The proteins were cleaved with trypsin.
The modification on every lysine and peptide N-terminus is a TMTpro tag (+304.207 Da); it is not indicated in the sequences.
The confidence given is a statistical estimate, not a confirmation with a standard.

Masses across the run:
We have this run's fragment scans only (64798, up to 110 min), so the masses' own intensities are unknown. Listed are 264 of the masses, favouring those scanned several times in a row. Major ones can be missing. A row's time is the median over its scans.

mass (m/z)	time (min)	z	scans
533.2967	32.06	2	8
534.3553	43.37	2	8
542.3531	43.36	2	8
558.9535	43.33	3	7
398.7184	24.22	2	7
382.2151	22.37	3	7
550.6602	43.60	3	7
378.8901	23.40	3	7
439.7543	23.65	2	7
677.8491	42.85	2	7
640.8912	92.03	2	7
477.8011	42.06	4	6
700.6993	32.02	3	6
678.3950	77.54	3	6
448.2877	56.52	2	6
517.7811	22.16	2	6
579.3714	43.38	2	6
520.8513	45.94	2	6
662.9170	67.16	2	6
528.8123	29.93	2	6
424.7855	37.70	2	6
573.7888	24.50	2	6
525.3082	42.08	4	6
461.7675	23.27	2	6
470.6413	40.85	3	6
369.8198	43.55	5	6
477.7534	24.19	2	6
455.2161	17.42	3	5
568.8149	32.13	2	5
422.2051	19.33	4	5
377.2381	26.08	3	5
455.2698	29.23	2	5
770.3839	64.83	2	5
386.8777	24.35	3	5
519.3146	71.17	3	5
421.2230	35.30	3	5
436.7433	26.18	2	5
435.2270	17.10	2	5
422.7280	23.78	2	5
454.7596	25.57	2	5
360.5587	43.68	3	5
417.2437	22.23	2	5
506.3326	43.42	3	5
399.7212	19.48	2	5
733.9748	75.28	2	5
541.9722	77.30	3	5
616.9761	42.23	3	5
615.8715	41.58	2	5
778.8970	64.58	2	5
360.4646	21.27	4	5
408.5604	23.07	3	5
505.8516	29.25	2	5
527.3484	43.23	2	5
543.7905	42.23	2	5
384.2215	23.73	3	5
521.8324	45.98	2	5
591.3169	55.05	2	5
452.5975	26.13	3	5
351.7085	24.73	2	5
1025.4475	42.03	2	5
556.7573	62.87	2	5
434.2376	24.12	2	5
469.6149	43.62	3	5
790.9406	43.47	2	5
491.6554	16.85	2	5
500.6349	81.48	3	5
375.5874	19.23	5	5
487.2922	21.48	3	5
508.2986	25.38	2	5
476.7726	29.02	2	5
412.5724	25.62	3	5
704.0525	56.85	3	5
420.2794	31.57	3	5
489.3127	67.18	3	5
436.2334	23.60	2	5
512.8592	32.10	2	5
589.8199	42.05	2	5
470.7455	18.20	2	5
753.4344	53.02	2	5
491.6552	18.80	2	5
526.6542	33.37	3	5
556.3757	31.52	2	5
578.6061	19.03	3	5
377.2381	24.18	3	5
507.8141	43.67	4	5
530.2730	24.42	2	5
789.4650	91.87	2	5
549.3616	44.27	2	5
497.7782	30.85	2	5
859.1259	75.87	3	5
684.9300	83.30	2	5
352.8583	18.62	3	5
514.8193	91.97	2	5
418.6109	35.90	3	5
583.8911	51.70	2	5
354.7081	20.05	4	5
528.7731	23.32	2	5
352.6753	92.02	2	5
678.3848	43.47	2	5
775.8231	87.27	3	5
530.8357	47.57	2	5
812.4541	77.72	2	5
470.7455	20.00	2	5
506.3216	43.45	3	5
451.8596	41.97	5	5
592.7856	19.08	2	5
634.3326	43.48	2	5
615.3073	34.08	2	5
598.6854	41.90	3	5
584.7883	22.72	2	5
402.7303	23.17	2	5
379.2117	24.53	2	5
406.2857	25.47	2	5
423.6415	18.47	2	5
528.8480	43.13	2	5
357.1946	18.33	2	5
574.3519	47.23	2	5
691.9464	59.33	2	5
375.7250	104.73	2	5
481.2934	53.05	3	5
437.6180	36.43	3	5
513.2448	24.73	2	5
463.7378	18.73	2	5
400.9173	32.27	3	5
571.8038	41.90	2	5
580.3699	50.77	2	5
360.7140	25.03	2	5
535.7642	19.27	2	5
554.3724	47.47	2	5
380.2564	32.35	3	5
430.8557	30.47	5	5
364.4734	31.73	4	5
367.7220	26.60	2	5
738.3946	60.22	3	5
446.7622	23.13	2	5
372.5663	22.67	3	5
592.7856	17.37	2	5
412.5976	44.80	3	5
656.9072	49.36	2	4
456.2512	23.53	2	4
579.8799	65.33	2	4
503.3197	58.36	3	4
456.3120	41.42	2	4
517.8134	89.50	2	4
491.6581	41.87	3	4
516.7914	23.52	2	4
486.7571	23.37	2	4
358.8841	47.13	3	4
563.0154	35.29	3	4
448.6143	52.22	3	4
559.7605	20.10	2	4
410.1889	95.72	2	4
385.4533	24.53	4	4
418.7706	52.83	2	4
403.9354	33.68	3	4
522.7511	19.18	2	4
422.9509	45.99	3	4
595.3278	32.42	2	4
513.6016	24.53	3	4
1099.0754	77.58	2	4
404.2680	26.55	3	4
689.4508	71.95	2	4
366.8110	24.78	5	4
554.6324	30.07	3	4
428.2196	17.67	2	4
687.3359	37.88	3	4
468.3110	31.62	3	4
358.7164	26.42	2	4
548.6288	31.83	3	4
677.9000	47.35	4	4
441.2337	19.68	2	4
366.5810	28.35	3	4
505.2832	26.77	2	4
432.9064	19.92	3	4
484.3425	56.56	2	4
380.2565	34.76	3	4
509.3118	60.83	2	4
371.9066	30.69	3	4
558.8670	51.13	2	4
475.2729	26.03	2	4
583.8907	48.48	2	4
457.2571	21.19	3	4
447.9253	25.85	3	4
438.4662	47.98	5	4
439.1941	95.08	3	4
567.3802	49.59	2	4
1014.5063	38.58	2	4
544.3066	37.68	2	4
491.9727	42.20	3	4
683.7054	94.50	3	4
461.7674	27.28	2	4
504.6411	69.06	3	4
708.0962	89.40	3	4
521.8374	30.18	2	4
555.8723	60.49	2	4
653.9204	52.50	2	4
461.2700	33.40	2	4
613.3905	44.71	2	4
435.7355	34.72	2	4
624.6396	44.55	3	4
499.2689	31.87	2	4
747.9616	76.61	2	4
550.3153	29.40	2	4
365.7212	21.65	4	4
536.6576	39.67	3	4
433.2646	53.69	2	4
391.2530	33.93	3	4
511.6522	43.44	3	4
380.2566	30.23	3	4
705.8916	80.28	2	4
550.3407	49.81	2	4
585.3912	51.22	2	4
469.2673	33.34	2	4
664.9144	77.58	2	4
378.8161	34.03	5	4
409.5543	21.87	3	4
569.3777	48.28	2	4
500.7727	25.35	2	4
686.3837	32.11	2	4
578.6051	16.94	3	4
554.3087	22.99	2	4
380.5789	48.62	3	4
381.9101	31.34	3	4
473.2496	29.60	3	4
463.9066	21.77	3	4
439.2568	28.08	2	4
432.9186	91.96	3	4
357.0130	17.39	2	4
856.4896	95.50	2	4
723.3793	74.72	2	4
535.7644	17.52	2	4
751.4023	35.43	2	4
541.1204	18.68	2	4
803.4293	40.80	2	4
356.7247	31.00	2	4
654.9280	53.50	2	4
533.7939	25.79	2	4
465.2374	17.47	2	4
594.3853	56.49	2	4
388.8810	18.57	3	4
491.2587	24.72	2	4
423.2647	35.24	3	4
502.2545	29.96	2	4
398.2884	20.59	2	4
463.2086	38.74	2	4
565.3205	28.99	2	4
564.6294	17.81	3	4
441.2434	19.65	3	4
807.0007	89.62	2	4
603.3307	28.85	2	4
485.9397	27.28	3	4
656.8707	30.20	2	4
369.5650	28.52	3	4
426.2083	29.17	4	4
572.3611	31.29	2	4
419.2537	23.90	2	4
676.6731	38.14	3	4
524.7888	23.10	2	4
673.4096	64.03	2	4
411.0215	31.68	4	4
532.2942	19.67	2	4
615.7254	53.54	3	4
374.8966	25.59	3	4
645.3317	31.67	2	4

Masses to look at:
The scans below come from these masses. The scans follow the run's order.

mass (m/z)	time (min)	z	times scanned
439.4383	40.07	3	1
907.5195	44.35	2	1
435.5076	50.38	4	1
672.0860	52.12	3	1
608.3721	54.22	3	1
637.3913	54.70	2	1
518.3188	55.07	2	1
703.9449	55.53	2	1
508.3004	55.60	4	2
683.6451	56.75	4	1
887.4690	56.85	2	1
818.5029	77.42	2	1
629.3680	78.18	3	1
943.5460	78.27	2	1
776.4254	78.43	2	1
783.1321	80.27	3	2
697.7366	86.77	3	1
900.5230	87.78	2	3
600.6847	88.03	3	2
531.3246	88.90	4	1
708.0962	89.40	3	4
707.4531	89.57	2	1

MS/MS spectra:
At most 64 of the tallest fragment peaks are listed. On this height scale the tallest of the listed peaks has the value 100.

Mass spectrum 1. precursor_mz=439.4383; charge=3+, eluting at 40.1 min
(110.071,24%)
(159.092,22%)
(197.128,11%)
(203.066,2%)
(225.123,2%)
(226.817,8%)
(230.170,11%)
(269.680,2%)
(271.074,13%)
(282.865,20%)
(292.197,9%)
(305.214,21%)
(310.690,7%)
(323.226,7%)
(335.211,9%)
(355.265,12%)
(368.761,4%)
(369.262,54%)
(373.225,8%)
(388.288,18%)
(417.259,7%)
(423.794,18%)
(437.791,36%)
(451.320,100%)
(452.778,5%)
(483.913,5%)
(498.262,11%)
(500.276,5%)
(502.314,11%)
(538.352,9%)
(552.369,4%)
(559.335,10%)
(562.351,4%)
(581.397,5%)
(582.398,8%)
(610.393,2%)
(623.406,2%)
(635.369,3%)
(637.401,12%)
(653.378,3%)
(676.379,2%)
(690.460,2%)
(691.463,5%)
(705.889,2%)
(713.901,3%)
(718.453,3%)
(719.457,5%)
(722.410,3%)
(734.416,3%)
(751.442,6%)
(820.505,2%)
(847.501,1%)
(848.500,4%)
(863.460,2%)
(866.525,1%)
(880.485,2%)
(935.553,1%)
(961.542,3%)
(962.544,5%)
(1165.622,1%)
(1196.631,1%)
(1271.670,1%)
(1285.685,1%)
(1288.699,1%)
Best match: not identified

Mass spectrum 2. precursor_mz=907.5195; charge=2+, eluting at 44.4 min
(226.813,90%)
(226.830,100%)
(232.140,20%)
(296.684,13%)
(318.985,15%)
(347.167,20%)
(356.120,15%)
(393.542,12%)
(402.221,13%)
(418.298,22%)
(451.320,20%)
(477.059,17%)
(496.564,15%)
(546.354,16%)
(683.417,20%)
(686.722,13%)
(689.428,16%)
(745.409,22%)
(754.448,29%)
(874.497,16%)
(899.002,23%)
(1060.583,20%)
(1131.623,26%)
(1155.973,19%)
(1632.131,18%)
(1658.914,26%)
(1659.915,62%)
Best match: QLHAWNATHK (prob. 98%)
Labelled peaks: 451.320 -> y1, 689.428 -> y3, 874.497 -> y5, 1060.583 -> y6, 1131.623 -> y7, 546.354 -> b2, 683.417 -> b3, 754.448 -> b4, 899.002 -> p-NH3(2+)

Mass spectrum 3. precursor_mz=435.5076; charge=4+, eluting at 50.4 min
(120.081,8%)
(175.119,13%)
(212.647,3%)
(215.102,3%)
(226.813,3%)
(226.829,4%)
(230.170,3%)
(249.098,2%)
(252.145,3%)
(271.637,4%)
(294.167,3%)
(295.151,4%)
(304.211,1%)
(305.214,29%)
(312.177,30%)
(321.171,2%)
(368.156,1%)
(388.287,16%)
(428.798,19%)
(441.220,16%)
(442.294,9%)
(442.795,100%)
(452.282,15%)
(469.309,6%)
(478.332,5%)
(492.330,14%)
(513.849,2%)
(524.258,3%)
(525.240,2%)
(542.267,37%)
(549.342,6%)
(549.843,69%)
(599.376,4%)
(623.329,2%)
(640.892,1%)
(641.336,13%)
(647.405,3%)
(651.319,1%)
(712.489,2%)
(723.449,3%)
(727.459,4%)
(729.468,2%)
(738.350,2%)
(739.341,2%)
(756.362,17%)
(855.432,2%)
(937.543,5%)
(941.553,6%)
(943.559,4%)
Best match: FKVDVTEHR (prob. 99%)
Labelled peaks: 175.119 -> y1, 312.177 -> y2, 441.220 -> y3, 542.267 -> y4, 271.637 -> y4(2+), 641.336 -> y5, 321.171 -> y5(2+), 756.362 -> y6, 855.432 -> y7, 452.282 -> b1, 442.795 -> b2(2+), 492.330 -> b3(2+), 549.843 -> b4(2+), 599.376 -> b5(2+), 294.167 -> y2-H2O, 295.151 -> y2-NH3, 524.258 -> y4-H2O, 525.240 -> y4-NH3, 623.329 -> y5-H2O, 738.350 -> y6-H2O, 739.341 -> y6-NH3, 640.892 -> b6-H2O(2+), 215.102 -> internal VD, 368.156 -> internal TEH, 647.405 -> internal KVD, 120.081 -> imm. F, 305.214 -> tag ion

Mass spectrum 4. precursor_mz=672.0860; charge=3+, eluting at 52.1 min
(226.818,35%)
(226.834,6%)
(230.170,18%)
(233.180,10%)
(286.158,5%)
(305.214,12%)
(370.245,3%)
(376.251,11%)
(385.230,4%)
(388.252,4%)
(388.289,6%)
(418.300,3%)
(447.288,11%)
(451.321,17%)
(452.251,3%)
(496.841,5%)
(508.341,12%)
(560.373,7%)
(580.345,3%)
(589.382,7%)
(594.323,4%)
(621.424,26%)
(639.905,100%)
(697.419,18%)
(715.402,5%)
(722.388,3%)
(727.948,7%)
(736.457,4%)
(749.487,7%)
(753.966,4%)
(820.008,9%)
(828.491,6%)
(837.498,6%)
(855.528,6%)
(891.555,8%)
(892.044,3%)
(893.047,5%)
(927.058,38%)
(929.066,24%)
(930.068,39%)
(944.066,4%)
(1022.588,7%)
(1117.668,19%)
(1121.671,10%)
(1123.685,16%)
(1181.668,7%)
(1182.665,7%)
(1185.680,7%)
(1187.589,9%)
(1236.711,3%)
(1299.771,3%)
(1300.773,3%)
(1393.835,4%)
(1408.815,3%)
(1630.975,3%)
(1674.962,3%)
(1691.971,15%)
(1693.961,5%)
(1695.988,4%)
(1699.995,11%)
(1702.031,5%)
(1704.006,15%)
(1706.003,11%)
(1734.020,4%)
Best match: AAIKGQTDLGK (prob. 99%)
Labelled peaks: 451.321 -> y1, 508.341 -> y2, 621.424 -> y3, 736.457 -> y4, 837.498 -> y5, 1022.588 -> y7, 727.948 -> y8(2+), 820.008 -> y10(2+), 376.251 -> b1, 447.288 -> b2, 560.373 -> b3, 496.841 -> b4(2+), 589.382 -> b6(2+), 639.905 -> b7(2+), 1393.835 -> b8, 697.419 -> b8(2+), 753.966 -> b9(2+), 305.214 -> tag ion
Further peaks fit a co-eluting peptide: M(+15.99)AAGAGIK, charge 2, m/z 671.90; its peaks: 594.323 -> b3, 722.388 -> b5, 749.487 -> y5, 891.555 -> y7

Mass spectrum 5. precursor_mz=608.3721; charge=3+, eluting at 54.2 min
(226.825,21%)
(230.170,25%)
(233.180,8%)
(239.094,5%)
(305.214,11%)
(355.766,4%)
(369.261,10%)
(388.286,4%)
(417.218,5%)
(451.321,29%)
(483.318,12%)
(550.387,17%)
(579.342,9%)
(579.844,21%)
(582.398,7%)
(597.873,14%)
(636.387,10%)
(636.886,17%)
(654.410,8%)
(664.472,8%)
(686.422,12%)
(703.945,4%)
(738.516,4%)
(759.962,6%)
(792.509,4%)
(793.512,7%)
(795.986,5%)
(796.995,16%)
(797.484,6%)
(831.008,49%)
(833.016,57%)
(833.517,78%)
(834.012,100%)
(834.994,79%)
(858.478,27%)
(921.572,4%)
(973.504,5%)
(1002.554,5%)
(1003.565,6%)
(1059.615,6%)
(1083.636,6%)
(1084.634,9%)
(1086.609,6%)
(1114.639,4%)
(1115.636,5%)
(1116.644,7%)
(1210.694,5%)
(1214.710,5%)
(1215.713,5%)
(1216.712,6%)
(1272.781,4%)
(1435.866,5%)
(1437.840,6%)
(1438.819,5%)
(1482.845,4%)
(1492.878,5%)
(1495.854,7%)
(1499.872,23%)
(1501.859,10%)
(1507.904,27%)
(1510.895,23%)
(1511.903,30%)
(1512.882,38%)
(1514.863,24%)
Best match: KLDTQLVNAGR (prob. 90%)
Labelled peaks: 417.218 -> y4, 858.478 -> y8, 973.504 -> y9, 369.261 -> b1(2+), 483.318 -> b3(2+), 597.873 -> b5(2+), 654.410 -> b6(2+), 703.945 -> b7(2+), 305.214 -> tag ion

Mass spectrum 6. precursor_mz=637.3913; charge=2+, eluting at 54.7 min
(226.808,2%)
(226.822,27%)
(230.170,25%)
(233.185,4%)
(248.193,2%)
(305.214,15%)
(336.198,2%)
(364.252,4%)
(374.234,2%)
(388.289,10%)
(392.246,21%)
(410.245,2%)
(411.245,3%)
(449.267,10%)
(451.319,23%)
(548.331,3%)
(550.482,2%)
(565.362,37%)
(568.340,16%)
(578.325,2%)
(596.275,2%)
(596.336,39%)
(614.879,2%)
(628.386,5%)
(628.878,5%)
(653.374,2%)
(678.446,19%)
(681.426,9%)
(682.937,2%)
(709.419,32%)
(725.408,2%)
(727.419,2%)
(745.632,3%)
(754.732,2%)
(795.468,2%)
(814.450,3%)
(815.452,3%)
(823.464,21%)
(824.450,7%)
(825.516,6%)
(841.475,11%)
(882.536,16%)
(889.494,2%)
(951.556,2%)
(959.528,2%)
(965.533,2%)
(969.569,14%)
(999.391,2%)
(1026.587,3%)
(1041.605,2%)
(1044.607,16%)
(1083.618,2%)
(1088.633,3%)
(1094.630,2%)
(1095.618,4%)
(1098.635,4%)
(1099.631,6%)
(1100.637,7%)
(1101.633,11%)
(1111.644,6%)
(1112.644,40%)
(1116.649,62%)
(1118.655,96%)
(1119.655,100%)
Best match: unknown

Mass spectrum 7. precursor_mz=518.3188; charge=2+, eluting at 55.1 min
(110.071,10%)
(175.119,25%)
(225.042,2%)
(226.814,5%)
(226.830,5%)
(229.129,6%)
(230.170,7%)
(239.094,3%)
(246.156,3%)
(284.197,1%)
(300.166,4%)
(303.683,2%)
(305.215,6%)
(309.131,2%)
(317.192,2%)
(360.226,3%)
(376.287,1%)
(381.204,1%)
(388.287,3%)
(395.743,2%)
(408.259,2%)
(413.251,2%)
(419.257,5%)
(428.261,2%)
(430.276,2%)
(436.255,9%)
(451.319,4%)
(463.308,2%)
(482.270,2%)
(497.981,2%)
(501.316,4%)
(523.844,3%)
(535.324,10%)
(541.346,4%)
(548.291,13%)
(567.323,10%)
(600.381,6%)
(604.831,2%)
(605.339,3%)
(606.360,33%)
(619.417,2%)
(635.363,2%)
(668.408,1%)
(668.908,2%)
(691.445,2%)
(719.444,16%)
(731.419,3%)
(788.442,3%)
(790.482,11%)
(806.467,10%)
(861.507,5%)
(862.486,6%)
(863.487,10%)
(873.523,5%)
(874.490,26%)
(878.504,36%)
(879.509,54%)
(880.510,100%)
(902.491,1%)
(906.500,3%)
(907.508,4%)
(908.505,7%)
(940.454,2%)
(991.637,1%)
Best match: MVALAAR (prob. 99%)
Labelled peaks: 175.119 -> y1, 246.156 -> y2, 317.192 -> y3, 430.276 -> y4, 501.316 -> y5, 600.381 -> y6, 436.255 -> b1, 535.324 -> b2, 606.360 -> b3, 719.444 -> b4, 790.482 -> b5, 861.507 -> b6, 229.129 -> y2-NH3, 300.166 -> y3-NH3, 413.251 -> y4-NH3, 408.259 -> a1, 691.445 -> a4, 284.197 -> internal VAL, 305.215 -> tag ion

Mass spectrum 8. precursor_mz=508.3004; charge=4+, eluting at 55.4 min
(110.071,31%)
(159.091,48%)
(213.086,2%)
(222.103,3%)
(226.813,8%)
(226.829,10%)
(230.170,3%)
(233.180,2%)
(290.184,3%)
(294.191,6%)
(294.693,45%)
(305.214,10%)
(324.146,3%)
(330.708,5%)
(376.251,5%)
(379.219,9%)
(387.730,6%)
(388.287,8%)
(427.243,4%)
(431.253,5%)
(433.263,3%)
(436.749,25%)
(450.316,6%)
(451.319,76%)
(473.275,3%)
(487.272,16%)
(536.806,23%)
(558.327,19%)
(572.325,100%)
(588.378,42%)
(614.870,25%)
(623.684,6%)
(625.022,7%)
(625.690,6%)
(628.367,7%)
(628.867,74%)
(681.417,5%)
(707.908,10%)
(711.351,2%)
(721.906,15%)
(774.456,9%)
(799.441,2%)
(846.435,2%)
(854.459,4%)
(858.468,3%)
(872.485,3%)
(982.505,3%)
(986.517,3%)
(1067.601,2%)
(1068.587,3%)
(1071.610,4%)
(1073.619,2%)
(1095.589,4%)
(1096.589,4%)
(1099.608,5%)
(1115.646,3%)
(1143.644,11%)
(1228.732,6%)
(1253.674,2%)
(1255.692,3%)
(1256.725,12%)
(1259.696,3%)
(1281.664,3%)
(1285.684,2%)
Best match: AQRPDTVALWHK (prob. 99%)
Labelled peaks: 451.319 -> y1, 588.378 -> y2, 294.693 -> y2(2+), 774.456 -> y3, 387.730 -> y3(2+), 376.251 -> b1, 330.708 -> b3(2+), 872.485 -> b5, 436.749 -> b5(2+), 487.272 -> b6(2+), 536.806 -> b7(2+), 1143.644 -> b8, 572.325 -> b8(2+), 1256.725 -> b9, 628.867 -> b9(2+), 721.906 -> b10(2+), 379.219 -> y3-NH3(2+), 1115.646 -> a8, 1228.732 -> a9, 213.086 -> internal PD, 324.146 -> internal WH, 110.071 -> imm. H, 159.091 -> imm. W, 305.214 -> tag ion

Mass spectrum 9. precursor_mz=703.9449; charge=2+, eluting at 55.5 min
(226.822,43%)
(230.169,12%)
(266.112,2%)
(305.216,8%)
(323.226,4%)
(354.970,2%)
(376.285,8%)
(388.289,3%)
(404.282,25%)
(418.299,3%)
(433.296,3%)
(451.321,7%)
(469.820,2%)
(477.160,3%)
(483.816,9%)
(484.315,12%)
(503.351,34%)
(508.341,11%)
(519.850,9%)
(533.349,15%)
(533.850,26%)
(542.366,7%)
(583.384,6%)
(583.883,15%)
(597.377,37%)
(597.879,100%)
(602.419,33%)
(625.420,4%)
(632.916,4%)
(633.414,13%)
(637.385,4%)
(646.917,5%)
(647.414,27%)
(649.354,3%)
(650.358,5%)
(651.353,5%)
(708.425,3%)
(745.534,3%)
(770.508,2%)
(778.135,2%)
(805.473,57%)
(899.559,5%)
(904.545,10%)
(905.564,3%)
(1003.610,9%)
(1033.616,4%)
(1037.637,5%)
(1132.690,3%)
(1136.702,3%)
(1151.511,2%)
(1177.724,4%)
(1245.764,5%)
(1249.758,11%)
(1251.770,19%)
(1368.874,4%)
Best match: VVVPAEGK (prob. 99%)
Labelled peaks: 451.321 -> y1, 508.341 -> y2, 637.385 -> y3, 708.425 -> y4, 805.473 -> y5, 904.545 -> y6, 1003.610 -> y7, 404.282 -> b1, 503.351 -> b2, 602.419 -> b3, 770.508 -> b5, 899.559 -> b6, 376.285 -> a1, 305.216 -> tag ion

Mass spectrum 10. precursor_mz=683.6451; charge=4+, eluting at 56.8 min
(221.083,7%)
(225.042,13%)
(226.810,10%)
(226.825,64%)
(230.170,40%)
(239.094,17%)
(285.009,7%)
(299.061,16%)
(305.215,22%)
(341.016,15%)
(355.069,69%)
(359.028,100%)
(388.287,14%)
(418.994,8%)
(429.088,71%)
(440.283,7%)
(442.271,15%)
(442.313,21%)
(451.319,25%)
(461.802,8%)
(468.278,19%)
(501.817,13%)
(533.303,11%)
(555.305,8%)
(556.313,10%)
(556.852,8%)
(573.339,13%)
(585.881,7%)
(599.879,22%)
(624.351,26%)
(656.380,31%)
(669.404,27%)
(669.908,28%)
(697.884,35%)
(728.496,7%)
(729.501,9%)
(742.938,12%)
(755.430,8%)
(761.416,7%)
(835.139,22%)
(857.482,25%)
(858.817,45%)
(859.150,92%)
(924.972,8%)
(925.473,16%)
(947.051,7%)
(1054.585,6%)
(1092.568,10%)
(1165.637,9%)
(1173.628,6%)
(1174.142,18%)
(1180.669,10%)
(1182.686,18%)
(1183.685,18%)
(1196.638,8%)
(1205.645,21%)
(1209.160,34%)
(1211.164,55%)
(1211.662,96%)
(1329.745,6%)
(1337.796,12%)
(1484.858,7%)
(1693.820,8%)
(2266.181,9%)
Best match: YSEMKFPQNDKK (prob. 99%)
Labelled peaks: 451.319 -> y1, 442.313 -> y2(2+), 556.852 -> y4(2+), 1337.796 -> y6, 669.404 -> y6(2+), 1484.858 -> y7, 742.938 -> y7(2+), 755.430 -> y11(3+), 468.278 -> b1, 555.305 -> b2, 624.351 -> b5(2+), 697.884 -> b6(2+), 924.972 -> b10(2+), 440.283 -> a1, 305.215 -> tag ion, 669.908 -> y6(2+) 13C, 925.473 -> b10(2+) 13C

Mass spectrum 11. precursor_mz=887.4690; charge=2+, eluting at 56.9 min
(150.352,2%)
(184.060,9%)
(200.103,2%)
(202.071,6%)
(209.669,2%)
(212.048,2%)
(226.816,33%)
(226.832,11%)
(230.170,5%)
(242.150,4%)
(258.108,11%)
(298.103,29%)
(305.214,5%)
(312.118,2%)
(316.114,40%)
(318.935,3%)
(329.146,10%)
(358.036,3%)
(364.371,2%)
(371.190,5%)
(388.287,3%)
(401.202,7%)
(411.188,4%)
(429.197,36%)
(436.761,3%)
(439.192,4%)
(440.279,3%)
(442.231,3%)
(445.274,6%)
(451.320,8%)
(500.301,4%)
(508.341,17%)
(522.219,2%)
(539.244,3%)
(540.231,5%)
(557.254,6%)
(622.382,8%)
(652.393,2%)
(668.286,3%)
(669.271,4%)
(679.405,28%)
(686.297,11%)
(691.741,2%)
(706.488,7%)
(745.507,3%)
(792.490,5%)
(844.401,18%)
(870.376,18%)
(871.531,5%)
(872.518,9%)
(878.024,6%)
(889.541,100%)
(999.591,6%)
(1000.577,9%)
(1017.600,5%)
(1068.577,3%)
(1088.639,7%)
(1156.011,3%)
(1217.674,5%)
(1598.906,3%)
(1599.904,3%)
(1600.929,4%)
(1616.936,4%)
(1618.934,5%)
Best match: not identified

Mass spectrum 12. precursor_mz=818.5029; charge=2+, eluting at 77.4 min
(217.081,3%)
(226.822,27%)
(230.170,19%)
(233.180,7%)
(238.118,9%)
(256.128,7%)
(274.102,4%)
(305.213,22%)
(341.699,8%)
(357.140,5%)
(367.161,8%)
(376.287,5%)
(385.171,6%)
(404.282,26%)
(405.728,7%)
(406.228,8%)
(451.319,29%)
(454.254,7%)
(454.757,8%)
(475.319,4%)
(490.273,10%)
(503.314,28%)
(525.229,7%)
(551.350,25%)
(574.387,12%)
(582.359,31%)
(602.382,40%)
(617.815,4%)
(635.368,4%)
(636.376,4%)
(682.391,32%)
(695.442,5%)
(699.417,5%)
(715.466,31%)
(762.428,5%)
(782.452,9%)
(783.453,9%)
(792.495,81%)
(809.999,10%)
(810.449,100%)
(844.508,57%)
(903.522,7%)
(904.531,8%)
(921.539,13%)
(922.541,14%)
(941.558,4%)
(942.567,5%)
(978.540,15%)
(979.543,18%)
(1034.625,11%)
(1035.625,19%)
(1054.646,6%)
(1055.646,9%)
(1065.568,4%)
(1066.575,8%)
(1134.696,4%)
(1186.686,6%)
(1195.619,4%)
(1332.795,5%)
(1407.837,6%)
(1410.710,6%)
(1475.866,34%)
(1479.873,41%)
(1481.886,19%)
Best match: PTVLEPIMK (prob. 99%)
Labelled peaks: 451.319 -> y1, 582.359 -> y2, 695.442 -> y3, 792.495 -> y4, 921.539 -> y5, 1034.625 -> y6, 503.314 -> b2, 602.382 -> b3, 715.466 -> b4, 844.508 -> b5, 941.558 -> b6, 1054.646 -> b7, 903.522 -> y5-H2O, 475.319 -> a2, 574.387 -> a3, 305.213 -> tag ion, 904.531 -> y5-H2O 13C, 922.541 -> y5 13C, 942.567 -> b6 13C

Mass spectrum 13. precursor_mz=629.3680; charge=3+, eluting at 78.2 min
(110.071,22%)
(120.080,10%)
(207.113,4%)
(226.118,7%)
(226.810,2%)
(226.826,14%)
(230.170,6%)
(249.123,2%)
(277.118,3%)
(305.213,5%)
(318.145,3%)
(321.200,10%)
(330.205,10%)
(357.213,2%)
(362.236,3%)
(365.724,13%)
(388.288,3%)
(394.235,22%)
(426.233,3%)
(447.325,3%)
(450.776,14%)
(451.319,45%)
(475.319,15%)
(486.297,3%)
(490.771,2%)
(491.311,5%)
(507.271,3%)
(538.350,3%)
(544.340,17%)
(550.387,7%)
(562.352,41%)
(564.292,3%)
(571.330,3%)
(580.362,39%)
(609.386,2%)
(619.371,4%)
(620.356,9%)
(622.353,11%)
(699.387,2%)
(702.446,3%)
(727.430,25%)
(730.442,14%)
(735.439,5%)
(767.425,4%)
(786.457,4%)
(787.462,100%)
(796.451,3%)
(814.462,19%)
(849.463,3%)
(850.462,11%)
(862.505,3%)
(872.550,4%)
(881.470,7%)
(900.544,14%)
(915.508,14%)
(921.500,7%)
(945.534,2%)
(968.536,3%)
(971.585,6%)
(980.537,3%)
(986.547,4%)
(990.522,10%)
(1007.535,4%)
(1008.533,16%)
Best match: GISPAGLATSFEK (prob. 99%)
Labelled peaks: 451.319 -> y1, 580.362 -> y2, 727.430 -> y3, 814.462 -> y4, 915.508 -> y5, 986.547 -> y6, 362.236 -> b1, 475.319 -> b2, 562.352 -> b3, 730.442 -> b5, 787.462 -> b6, 900.544 -> b7, 971.585 -> b8, 796.451 -> y4-H2O, 968.536 -> y6-H2O, 544.340 -> b3-H2O, 447.325 -> a2, 702.446 -> a5, 872.550 -> a7, 226.118 -> internal PAG, 249.123 -> internal FE-CO, 277.118 -> internal FE, 120.080 -> imm. F, 305.213 -> tag ion

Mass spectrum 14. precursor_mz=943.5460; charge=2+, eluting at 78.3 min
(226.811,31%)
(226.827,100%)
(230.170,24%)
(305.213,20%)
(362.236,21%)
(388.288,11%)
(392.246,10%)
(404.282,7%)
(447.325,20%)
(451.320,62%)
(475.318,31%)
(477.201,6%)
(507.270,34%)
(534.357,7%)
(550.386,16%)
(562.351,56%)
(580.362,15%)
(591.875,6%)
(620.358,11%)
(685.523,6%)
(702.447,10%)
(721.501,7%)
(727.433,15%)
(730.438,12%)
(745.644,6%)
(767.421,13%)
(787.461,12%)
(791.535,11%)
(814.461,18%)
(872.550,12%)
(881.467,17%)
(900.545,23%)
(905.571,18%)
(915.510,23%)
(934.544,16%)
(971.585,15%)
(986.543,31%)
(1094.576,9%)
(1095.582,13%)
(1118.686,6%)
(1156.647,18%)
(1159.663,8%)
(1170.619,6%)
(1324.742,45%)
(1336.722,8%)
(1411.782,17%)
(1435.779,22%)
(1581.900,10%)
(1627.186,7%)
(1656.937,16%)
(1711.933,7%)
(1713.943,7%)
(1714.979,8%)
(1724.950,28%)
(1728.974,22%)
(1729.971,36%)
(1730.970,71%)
The same neutral mass as scan 13, at another charge and at about the same time. Recurring here: that scan's b7, b8, y1, y2, y3, y4, y5 and y6.
Best match: GISPAGLATSFEK (prob. 99%)
Labelled peaks: 451.320 -> y1, 580.362 -> y2, 727.433 -> y3, 814.461 -> y4, 915.510 -> y5, 986.543 -> y6, 1156.647 -> y8, 1324.742 -> y10, 1411.782 -> y11, 362.236 -> b1, 475.318 -> b2, 562.351 -> b3, 730.438 -> b5, 787.461 -> b6, 900.545 -> b7, 971.585 -> b8, 1159.663 -> b10, 1435.779 -> b12, 447.325 -> a2, 534.357 -> a3, 702.447 -> a5, 872.550 -> a7, 934.544 -> p-H2O(2+), 305.213 -> tag ion
Further peaks fit a co-eluting peptide: SDLFNVNAGIVK, charge 2, m/z 943.05; its peaks: 507.270 -> b2, 550.386 -> y2, 620.358 -> b3, 767.421 -> b4, 791.535 -> y5, 881.467 -> b5, 905.571 -> y6, 1094.576 -> b7, 1118.686 -> y8

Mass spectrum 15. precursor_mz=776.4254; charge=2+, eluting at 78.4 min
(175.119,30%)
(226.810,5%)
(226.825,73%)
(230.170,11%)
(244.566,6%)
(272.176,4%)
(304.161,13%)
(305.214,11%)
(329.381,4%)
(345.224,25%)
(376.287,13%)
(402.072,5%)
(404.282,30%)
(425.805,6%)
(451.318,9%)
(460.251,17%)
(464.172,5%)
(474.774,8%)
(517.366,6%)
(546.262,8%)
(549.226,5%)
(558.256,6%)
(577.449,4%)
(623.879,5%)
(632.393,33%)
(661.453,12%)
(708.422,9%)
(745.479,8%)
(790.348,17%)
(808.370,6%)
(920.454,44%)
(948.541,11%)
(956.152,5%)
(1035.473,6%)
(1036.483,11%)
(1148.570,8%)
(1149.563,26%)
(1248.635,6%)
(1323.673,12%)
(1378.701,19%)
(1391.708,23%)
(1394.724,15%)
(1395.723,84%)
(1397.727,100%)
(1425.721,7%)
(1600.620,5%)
Best match: VIDIW(+3.99)AAANDR (prob. 90%)
Labelled peaks: 175.119 -> y1, 546.262 -> y5, 920.454 -> y8, 1035.473 -> y9, 1148.570 -> y10, 404.282 -> b1, 517.366 -> b2, 632.393 -> b3, 745.479 -> b4, 790.348 -> y7-NH3, 376.287 -> a1, 305.214 -> tag ion

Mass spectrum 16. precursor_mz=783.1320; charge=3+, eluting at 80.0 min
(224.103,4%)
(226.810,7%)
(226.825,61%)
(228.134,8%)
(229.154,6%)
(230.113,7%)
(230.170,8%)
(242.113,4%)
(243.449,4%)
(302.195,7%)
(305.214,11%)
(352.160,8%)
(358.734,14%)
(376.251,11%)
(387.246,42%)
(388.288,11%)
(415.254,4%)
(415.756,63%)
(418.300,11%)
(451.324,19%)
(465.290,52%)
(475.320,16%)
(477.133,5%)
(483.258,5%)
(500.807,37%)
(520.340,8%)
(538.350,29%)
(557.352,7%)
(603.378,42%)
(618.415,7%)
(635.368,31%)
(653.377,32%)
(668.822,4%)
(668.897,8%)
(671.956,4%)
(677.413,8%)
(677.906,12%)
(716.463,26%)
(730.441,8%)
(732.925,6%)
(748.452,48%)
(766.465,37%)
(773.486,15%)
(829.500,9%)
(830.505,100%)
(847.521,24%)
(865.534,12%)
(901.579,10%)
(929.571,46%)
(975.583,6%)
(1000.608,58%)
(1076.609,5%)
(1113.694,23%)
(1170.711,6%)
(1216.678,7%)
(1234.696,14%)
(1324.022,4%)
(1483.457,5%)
Best match: no peptide assigned

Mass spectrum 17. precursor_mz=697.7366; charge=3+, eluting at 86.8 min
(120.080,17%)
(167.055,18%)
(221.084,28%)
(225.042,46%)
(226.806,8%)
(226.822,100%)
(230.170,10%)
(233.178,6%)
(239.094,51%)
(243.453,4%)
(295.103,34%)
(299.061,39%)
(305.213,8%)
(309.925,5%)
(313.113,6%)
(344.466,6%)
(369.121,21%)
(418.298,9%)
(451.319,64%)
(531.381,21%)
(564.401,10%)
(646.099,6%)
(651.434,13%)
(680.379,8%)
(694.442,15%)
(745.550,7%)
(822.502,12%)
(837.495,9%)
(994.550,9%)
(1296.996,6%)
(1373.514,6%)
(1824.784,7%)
Best match: LLYQN(+0.98)GFLDASLK (prob. 90%)
Labelled peaks: 451.319 -> y1, 564.401 -> y2, 651.434 -> y3, 837.495 -> y5, 418.298 -> b1, 531.381 -> b2, 694.442 -> b3, 822.502 -> b4, 994.550 -> b6, 120.080 -> imm. F, 305.213 -> tag ion

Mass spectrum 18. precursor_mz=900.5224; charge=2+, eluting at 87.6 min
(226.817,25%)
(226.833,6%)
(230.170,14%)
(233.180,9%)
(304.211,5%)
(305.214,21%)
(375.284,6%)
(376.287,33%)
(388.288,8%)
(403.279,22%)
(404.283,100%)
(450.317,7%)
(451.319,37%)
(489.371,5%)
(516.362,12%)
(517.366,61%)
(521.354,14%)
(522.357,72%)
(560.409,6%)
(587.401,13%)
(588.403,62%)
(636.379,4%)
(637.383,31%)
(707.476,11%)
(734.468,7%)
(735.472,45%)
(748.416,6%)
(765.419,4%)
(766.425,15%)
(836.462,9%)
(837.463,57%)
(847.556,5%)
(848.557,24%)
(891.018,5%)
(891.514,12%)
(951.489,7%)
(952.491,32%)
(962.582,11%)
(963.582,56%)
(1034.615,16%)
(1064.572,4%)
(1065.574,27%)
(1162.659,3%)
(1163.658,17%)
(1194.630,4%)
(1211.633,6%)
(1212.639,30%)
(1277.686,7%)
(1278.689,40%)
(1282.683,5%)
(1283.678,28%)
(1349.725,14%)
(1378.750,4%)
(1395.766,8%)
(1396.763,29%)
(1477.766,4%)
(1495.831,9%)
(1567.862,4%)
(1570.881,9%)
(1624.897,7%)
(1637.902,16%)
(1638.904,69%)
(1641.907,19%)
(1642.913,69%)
Best match: VLAFLDAEDAK (prob. 99%)
Labelled peaks: 451.319 -> y1, 522.357 -> y2, 637.383 -> y3, 766.425 -> y4, 837.463 -> y5, 952.491 -> y6, 1065.574 -> y7, 1212.639 -> y8, 1283.678 -> y9, 1396.763 -> y10, 404.283 -> b1, 517.366 -> b2, 588.403 -> b3, 735.472 -> b4, 848.557 -> b5, 963.582 -> b6, 1034.615 -> b7, 1163.658 -> b8, 1278.689 -> b9, 1349.725 -> b10, 748.416 -> y4-H2O, 1194.630 -> y8-H2O, 1378.750 -> y10-H2O, 376.287 -> a1, 489.371 -> a2, 560.409 -> a3, 707.476 -> a4, 891.514 -> p-H2O(2+), 305.214 -> tag ion

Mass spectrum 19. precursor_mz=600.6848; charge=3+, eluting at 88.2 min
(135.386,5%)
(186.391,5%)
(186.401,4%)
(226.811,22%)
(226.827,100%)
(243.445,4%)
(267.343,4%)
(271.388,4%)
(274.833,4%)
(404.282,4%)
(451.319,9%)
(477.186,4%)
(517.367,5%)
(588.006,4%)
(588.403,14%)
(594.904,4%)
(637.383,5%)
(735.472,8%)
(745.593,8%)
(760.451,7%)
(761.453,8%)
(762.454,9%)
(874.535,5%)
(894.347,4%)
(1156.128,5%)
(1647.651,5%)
The same neutral mass as scan 18, at another charge. Recurring here: scan 18's b1, b2, b3, b4, y1 and y3.
Best match: VLAFLDAEDAK (prob. 99%)
Labelled peaks: 451.319 -> y1, 637.383 -> y3, 404.282 -> b1, 517.367 -> b2, 588.403 -> b3, 735.472 -> b4

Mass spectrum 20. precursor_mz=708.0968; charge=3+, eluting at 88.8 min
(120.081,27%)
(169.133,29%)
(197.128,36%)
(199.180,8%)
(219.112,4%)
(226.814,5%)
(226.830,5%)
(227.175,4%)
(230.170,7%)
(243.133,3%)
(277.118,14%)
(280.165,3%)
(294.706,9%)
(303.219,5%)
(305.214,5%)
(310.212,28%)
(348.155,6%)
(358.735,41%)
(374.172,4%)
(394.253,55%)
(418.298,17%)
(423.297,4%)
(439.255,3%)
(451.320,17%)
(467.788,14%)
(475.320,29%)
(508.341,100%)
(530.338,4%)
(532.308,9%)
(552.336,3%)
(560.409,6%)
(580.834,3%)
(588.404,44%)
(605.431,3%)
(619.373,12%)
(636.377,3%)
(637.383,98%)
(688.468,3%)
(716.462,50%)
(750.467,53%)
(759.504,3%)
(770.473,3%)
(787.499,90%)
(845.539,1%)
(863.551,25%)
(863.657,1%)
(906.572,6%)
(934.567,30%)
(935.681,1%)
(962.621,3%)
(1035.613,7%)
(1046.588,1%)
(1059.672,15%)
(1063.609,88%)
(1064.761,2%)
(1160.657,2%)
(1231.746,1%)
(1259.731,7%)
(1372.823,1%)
Best match: LGIQAFEPVLIEGK (prob. 99%)
Labelled peaks: 451.320 -> y1, 508.341 -> y2, 637.383 -> y3, 750.467 -> y4, 863.551 -> y5, 962.621 -> y6, 1059.672 -> y7, 530.338 -> y7(2+), 418.298 -> b1, 475.320 -> b2, 588.404 -> b3, 716.462 -> b4, 787.499 -> b5, 934.567 -> b6, 1063.609 -> b7, 1160.657 -> b8, 1259.731 -> b9, 1372.823 -> b10, 619.373 -> y3-H2O, 845.539 -> y5-H2O, 770.473 -> b5-NH3, 1046.588 -> b7-NH3, 560.409 -> a3, 688.468 -> a4, 759.504 -> a5, 906.572 -> a6, 1035.613 -> a7, 169.133 -> internal PV-CO, 197.128 -> internal PV, 199.180 -> internal LI-CO, 219.112 -> internal AF, 227.175 -> internal LI, 243.133 -> internal IE, 277.118 -> internal FE, 310.212 -> internal PVL, 348.155 -> internal AFE, 374.172 -> internal FEP, 423.297 -> internal PVLI, 439.255 -> internal EPVL, 552.336 -> internal PVLIE, 120.081 -> imm. F, 305.214 -> tag ion

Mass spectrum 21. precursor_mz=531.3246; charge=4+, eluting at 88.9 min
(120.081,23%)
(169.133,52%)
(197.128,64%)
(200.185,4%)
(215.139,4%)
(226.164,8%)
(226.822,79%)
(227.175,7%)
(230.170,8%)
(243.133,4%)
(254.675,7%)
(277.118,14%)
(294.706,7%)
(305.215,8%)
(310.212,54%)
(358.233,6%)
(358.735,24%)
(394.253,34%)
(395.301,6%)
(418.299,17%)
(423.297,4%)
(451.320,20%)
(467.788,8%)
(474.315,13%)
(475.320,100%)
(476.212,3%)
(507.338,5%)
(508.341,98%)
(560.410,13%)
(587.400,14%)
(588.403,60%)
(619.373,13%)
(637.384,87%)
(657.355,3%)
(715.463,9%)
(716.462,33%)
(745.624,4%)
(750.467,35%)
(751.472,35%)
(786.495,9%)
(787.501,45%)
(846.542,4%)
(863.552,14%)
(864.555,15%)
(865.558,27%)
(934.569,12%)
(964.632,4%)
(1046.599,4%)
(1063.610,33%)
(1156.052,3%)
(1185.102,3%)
Same neutral mass as scan 20, at another charge and at about the same time. Shared peaks include scan 20's b5, b6, b7, y1, y2, y3, y4 and y5.
Best match: LGIQAFEPVLIEGK (prob. 99%)
Labelled peaks: 451.320 -> y1, 226.164 -> y1(2+), 508.341 -> y2, 254.675 -> y2(2+), 637.384 -> y3, 750.467 -> y4, 863.552 -> y5, 418.299 -> b1, 475.320 -> b2, 588.403 -> b3, 716.462 -> b4, 787.501 -> b5, 934.569 -> b6, 1063.610 -> b7, 619.373 -> y3-H2O, 560.410 -> a3, 169.133 -> internal PV-CO, 197.128 -> internal PV, 215.139 -> internal IE-CO, 227.175 -> internal LI, 243.133 -> internal IE, 277.118 -> internal FE, 310.212 -> internal PVL, 423.297 -> internal PVLI, 476.212 -> internal QAFE, 120.081 -> imm. F, 305.215 -> tag ion

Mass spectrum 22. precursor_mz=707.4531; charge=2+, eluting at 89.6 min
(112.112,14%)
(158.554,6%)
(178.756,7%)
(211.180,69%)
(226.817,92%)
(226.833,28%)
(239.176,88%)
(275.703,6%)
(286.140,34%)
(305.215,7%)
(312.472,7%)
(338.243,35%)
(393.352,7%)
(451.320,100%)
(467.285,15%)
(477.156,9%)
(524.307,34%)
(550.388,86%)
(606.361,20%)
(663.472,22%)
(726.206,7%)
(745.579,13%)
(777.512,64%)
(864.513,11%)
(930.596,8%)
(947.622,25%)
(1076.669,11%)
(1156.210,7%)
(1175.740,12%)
Best match: unassigned

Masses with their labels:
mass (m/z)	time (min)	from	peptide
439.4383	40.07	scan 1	no label
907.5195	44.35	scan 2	QLHAWNATHK
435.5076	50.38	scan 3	FKVDVTEHR
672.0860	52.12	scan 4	AAIKGQTDLGK
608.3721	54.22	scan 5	KLDTQLVNAGR
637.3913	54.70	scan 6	no label
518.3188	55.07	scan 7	MVALAAR
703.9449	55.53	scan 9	VVVPAEGK
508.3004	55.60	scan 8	AQRPDTVALWHK
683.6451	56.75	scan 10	YSEMKFPQNDKK
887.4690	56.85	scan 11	no label
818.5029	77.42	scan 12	PTVLEPIMK
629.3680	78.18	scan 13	GISPAGLATSFEK
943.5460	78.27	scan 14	GISPAGLATSFEK
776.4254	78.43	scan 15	VIDIW(+3.99)AAANDR
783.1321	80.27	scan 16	no label
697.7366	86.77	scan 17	LLYQN(+0.98)GFLDASLK
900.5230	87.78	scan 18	VLAFLDAEDAK
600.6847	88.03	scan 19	VLAFLDAEDAK
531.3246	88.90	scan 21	LGIQAFEPVLIEGK
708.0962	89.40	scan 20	LGIQAFEPVLIEGK
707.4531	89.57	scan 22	no label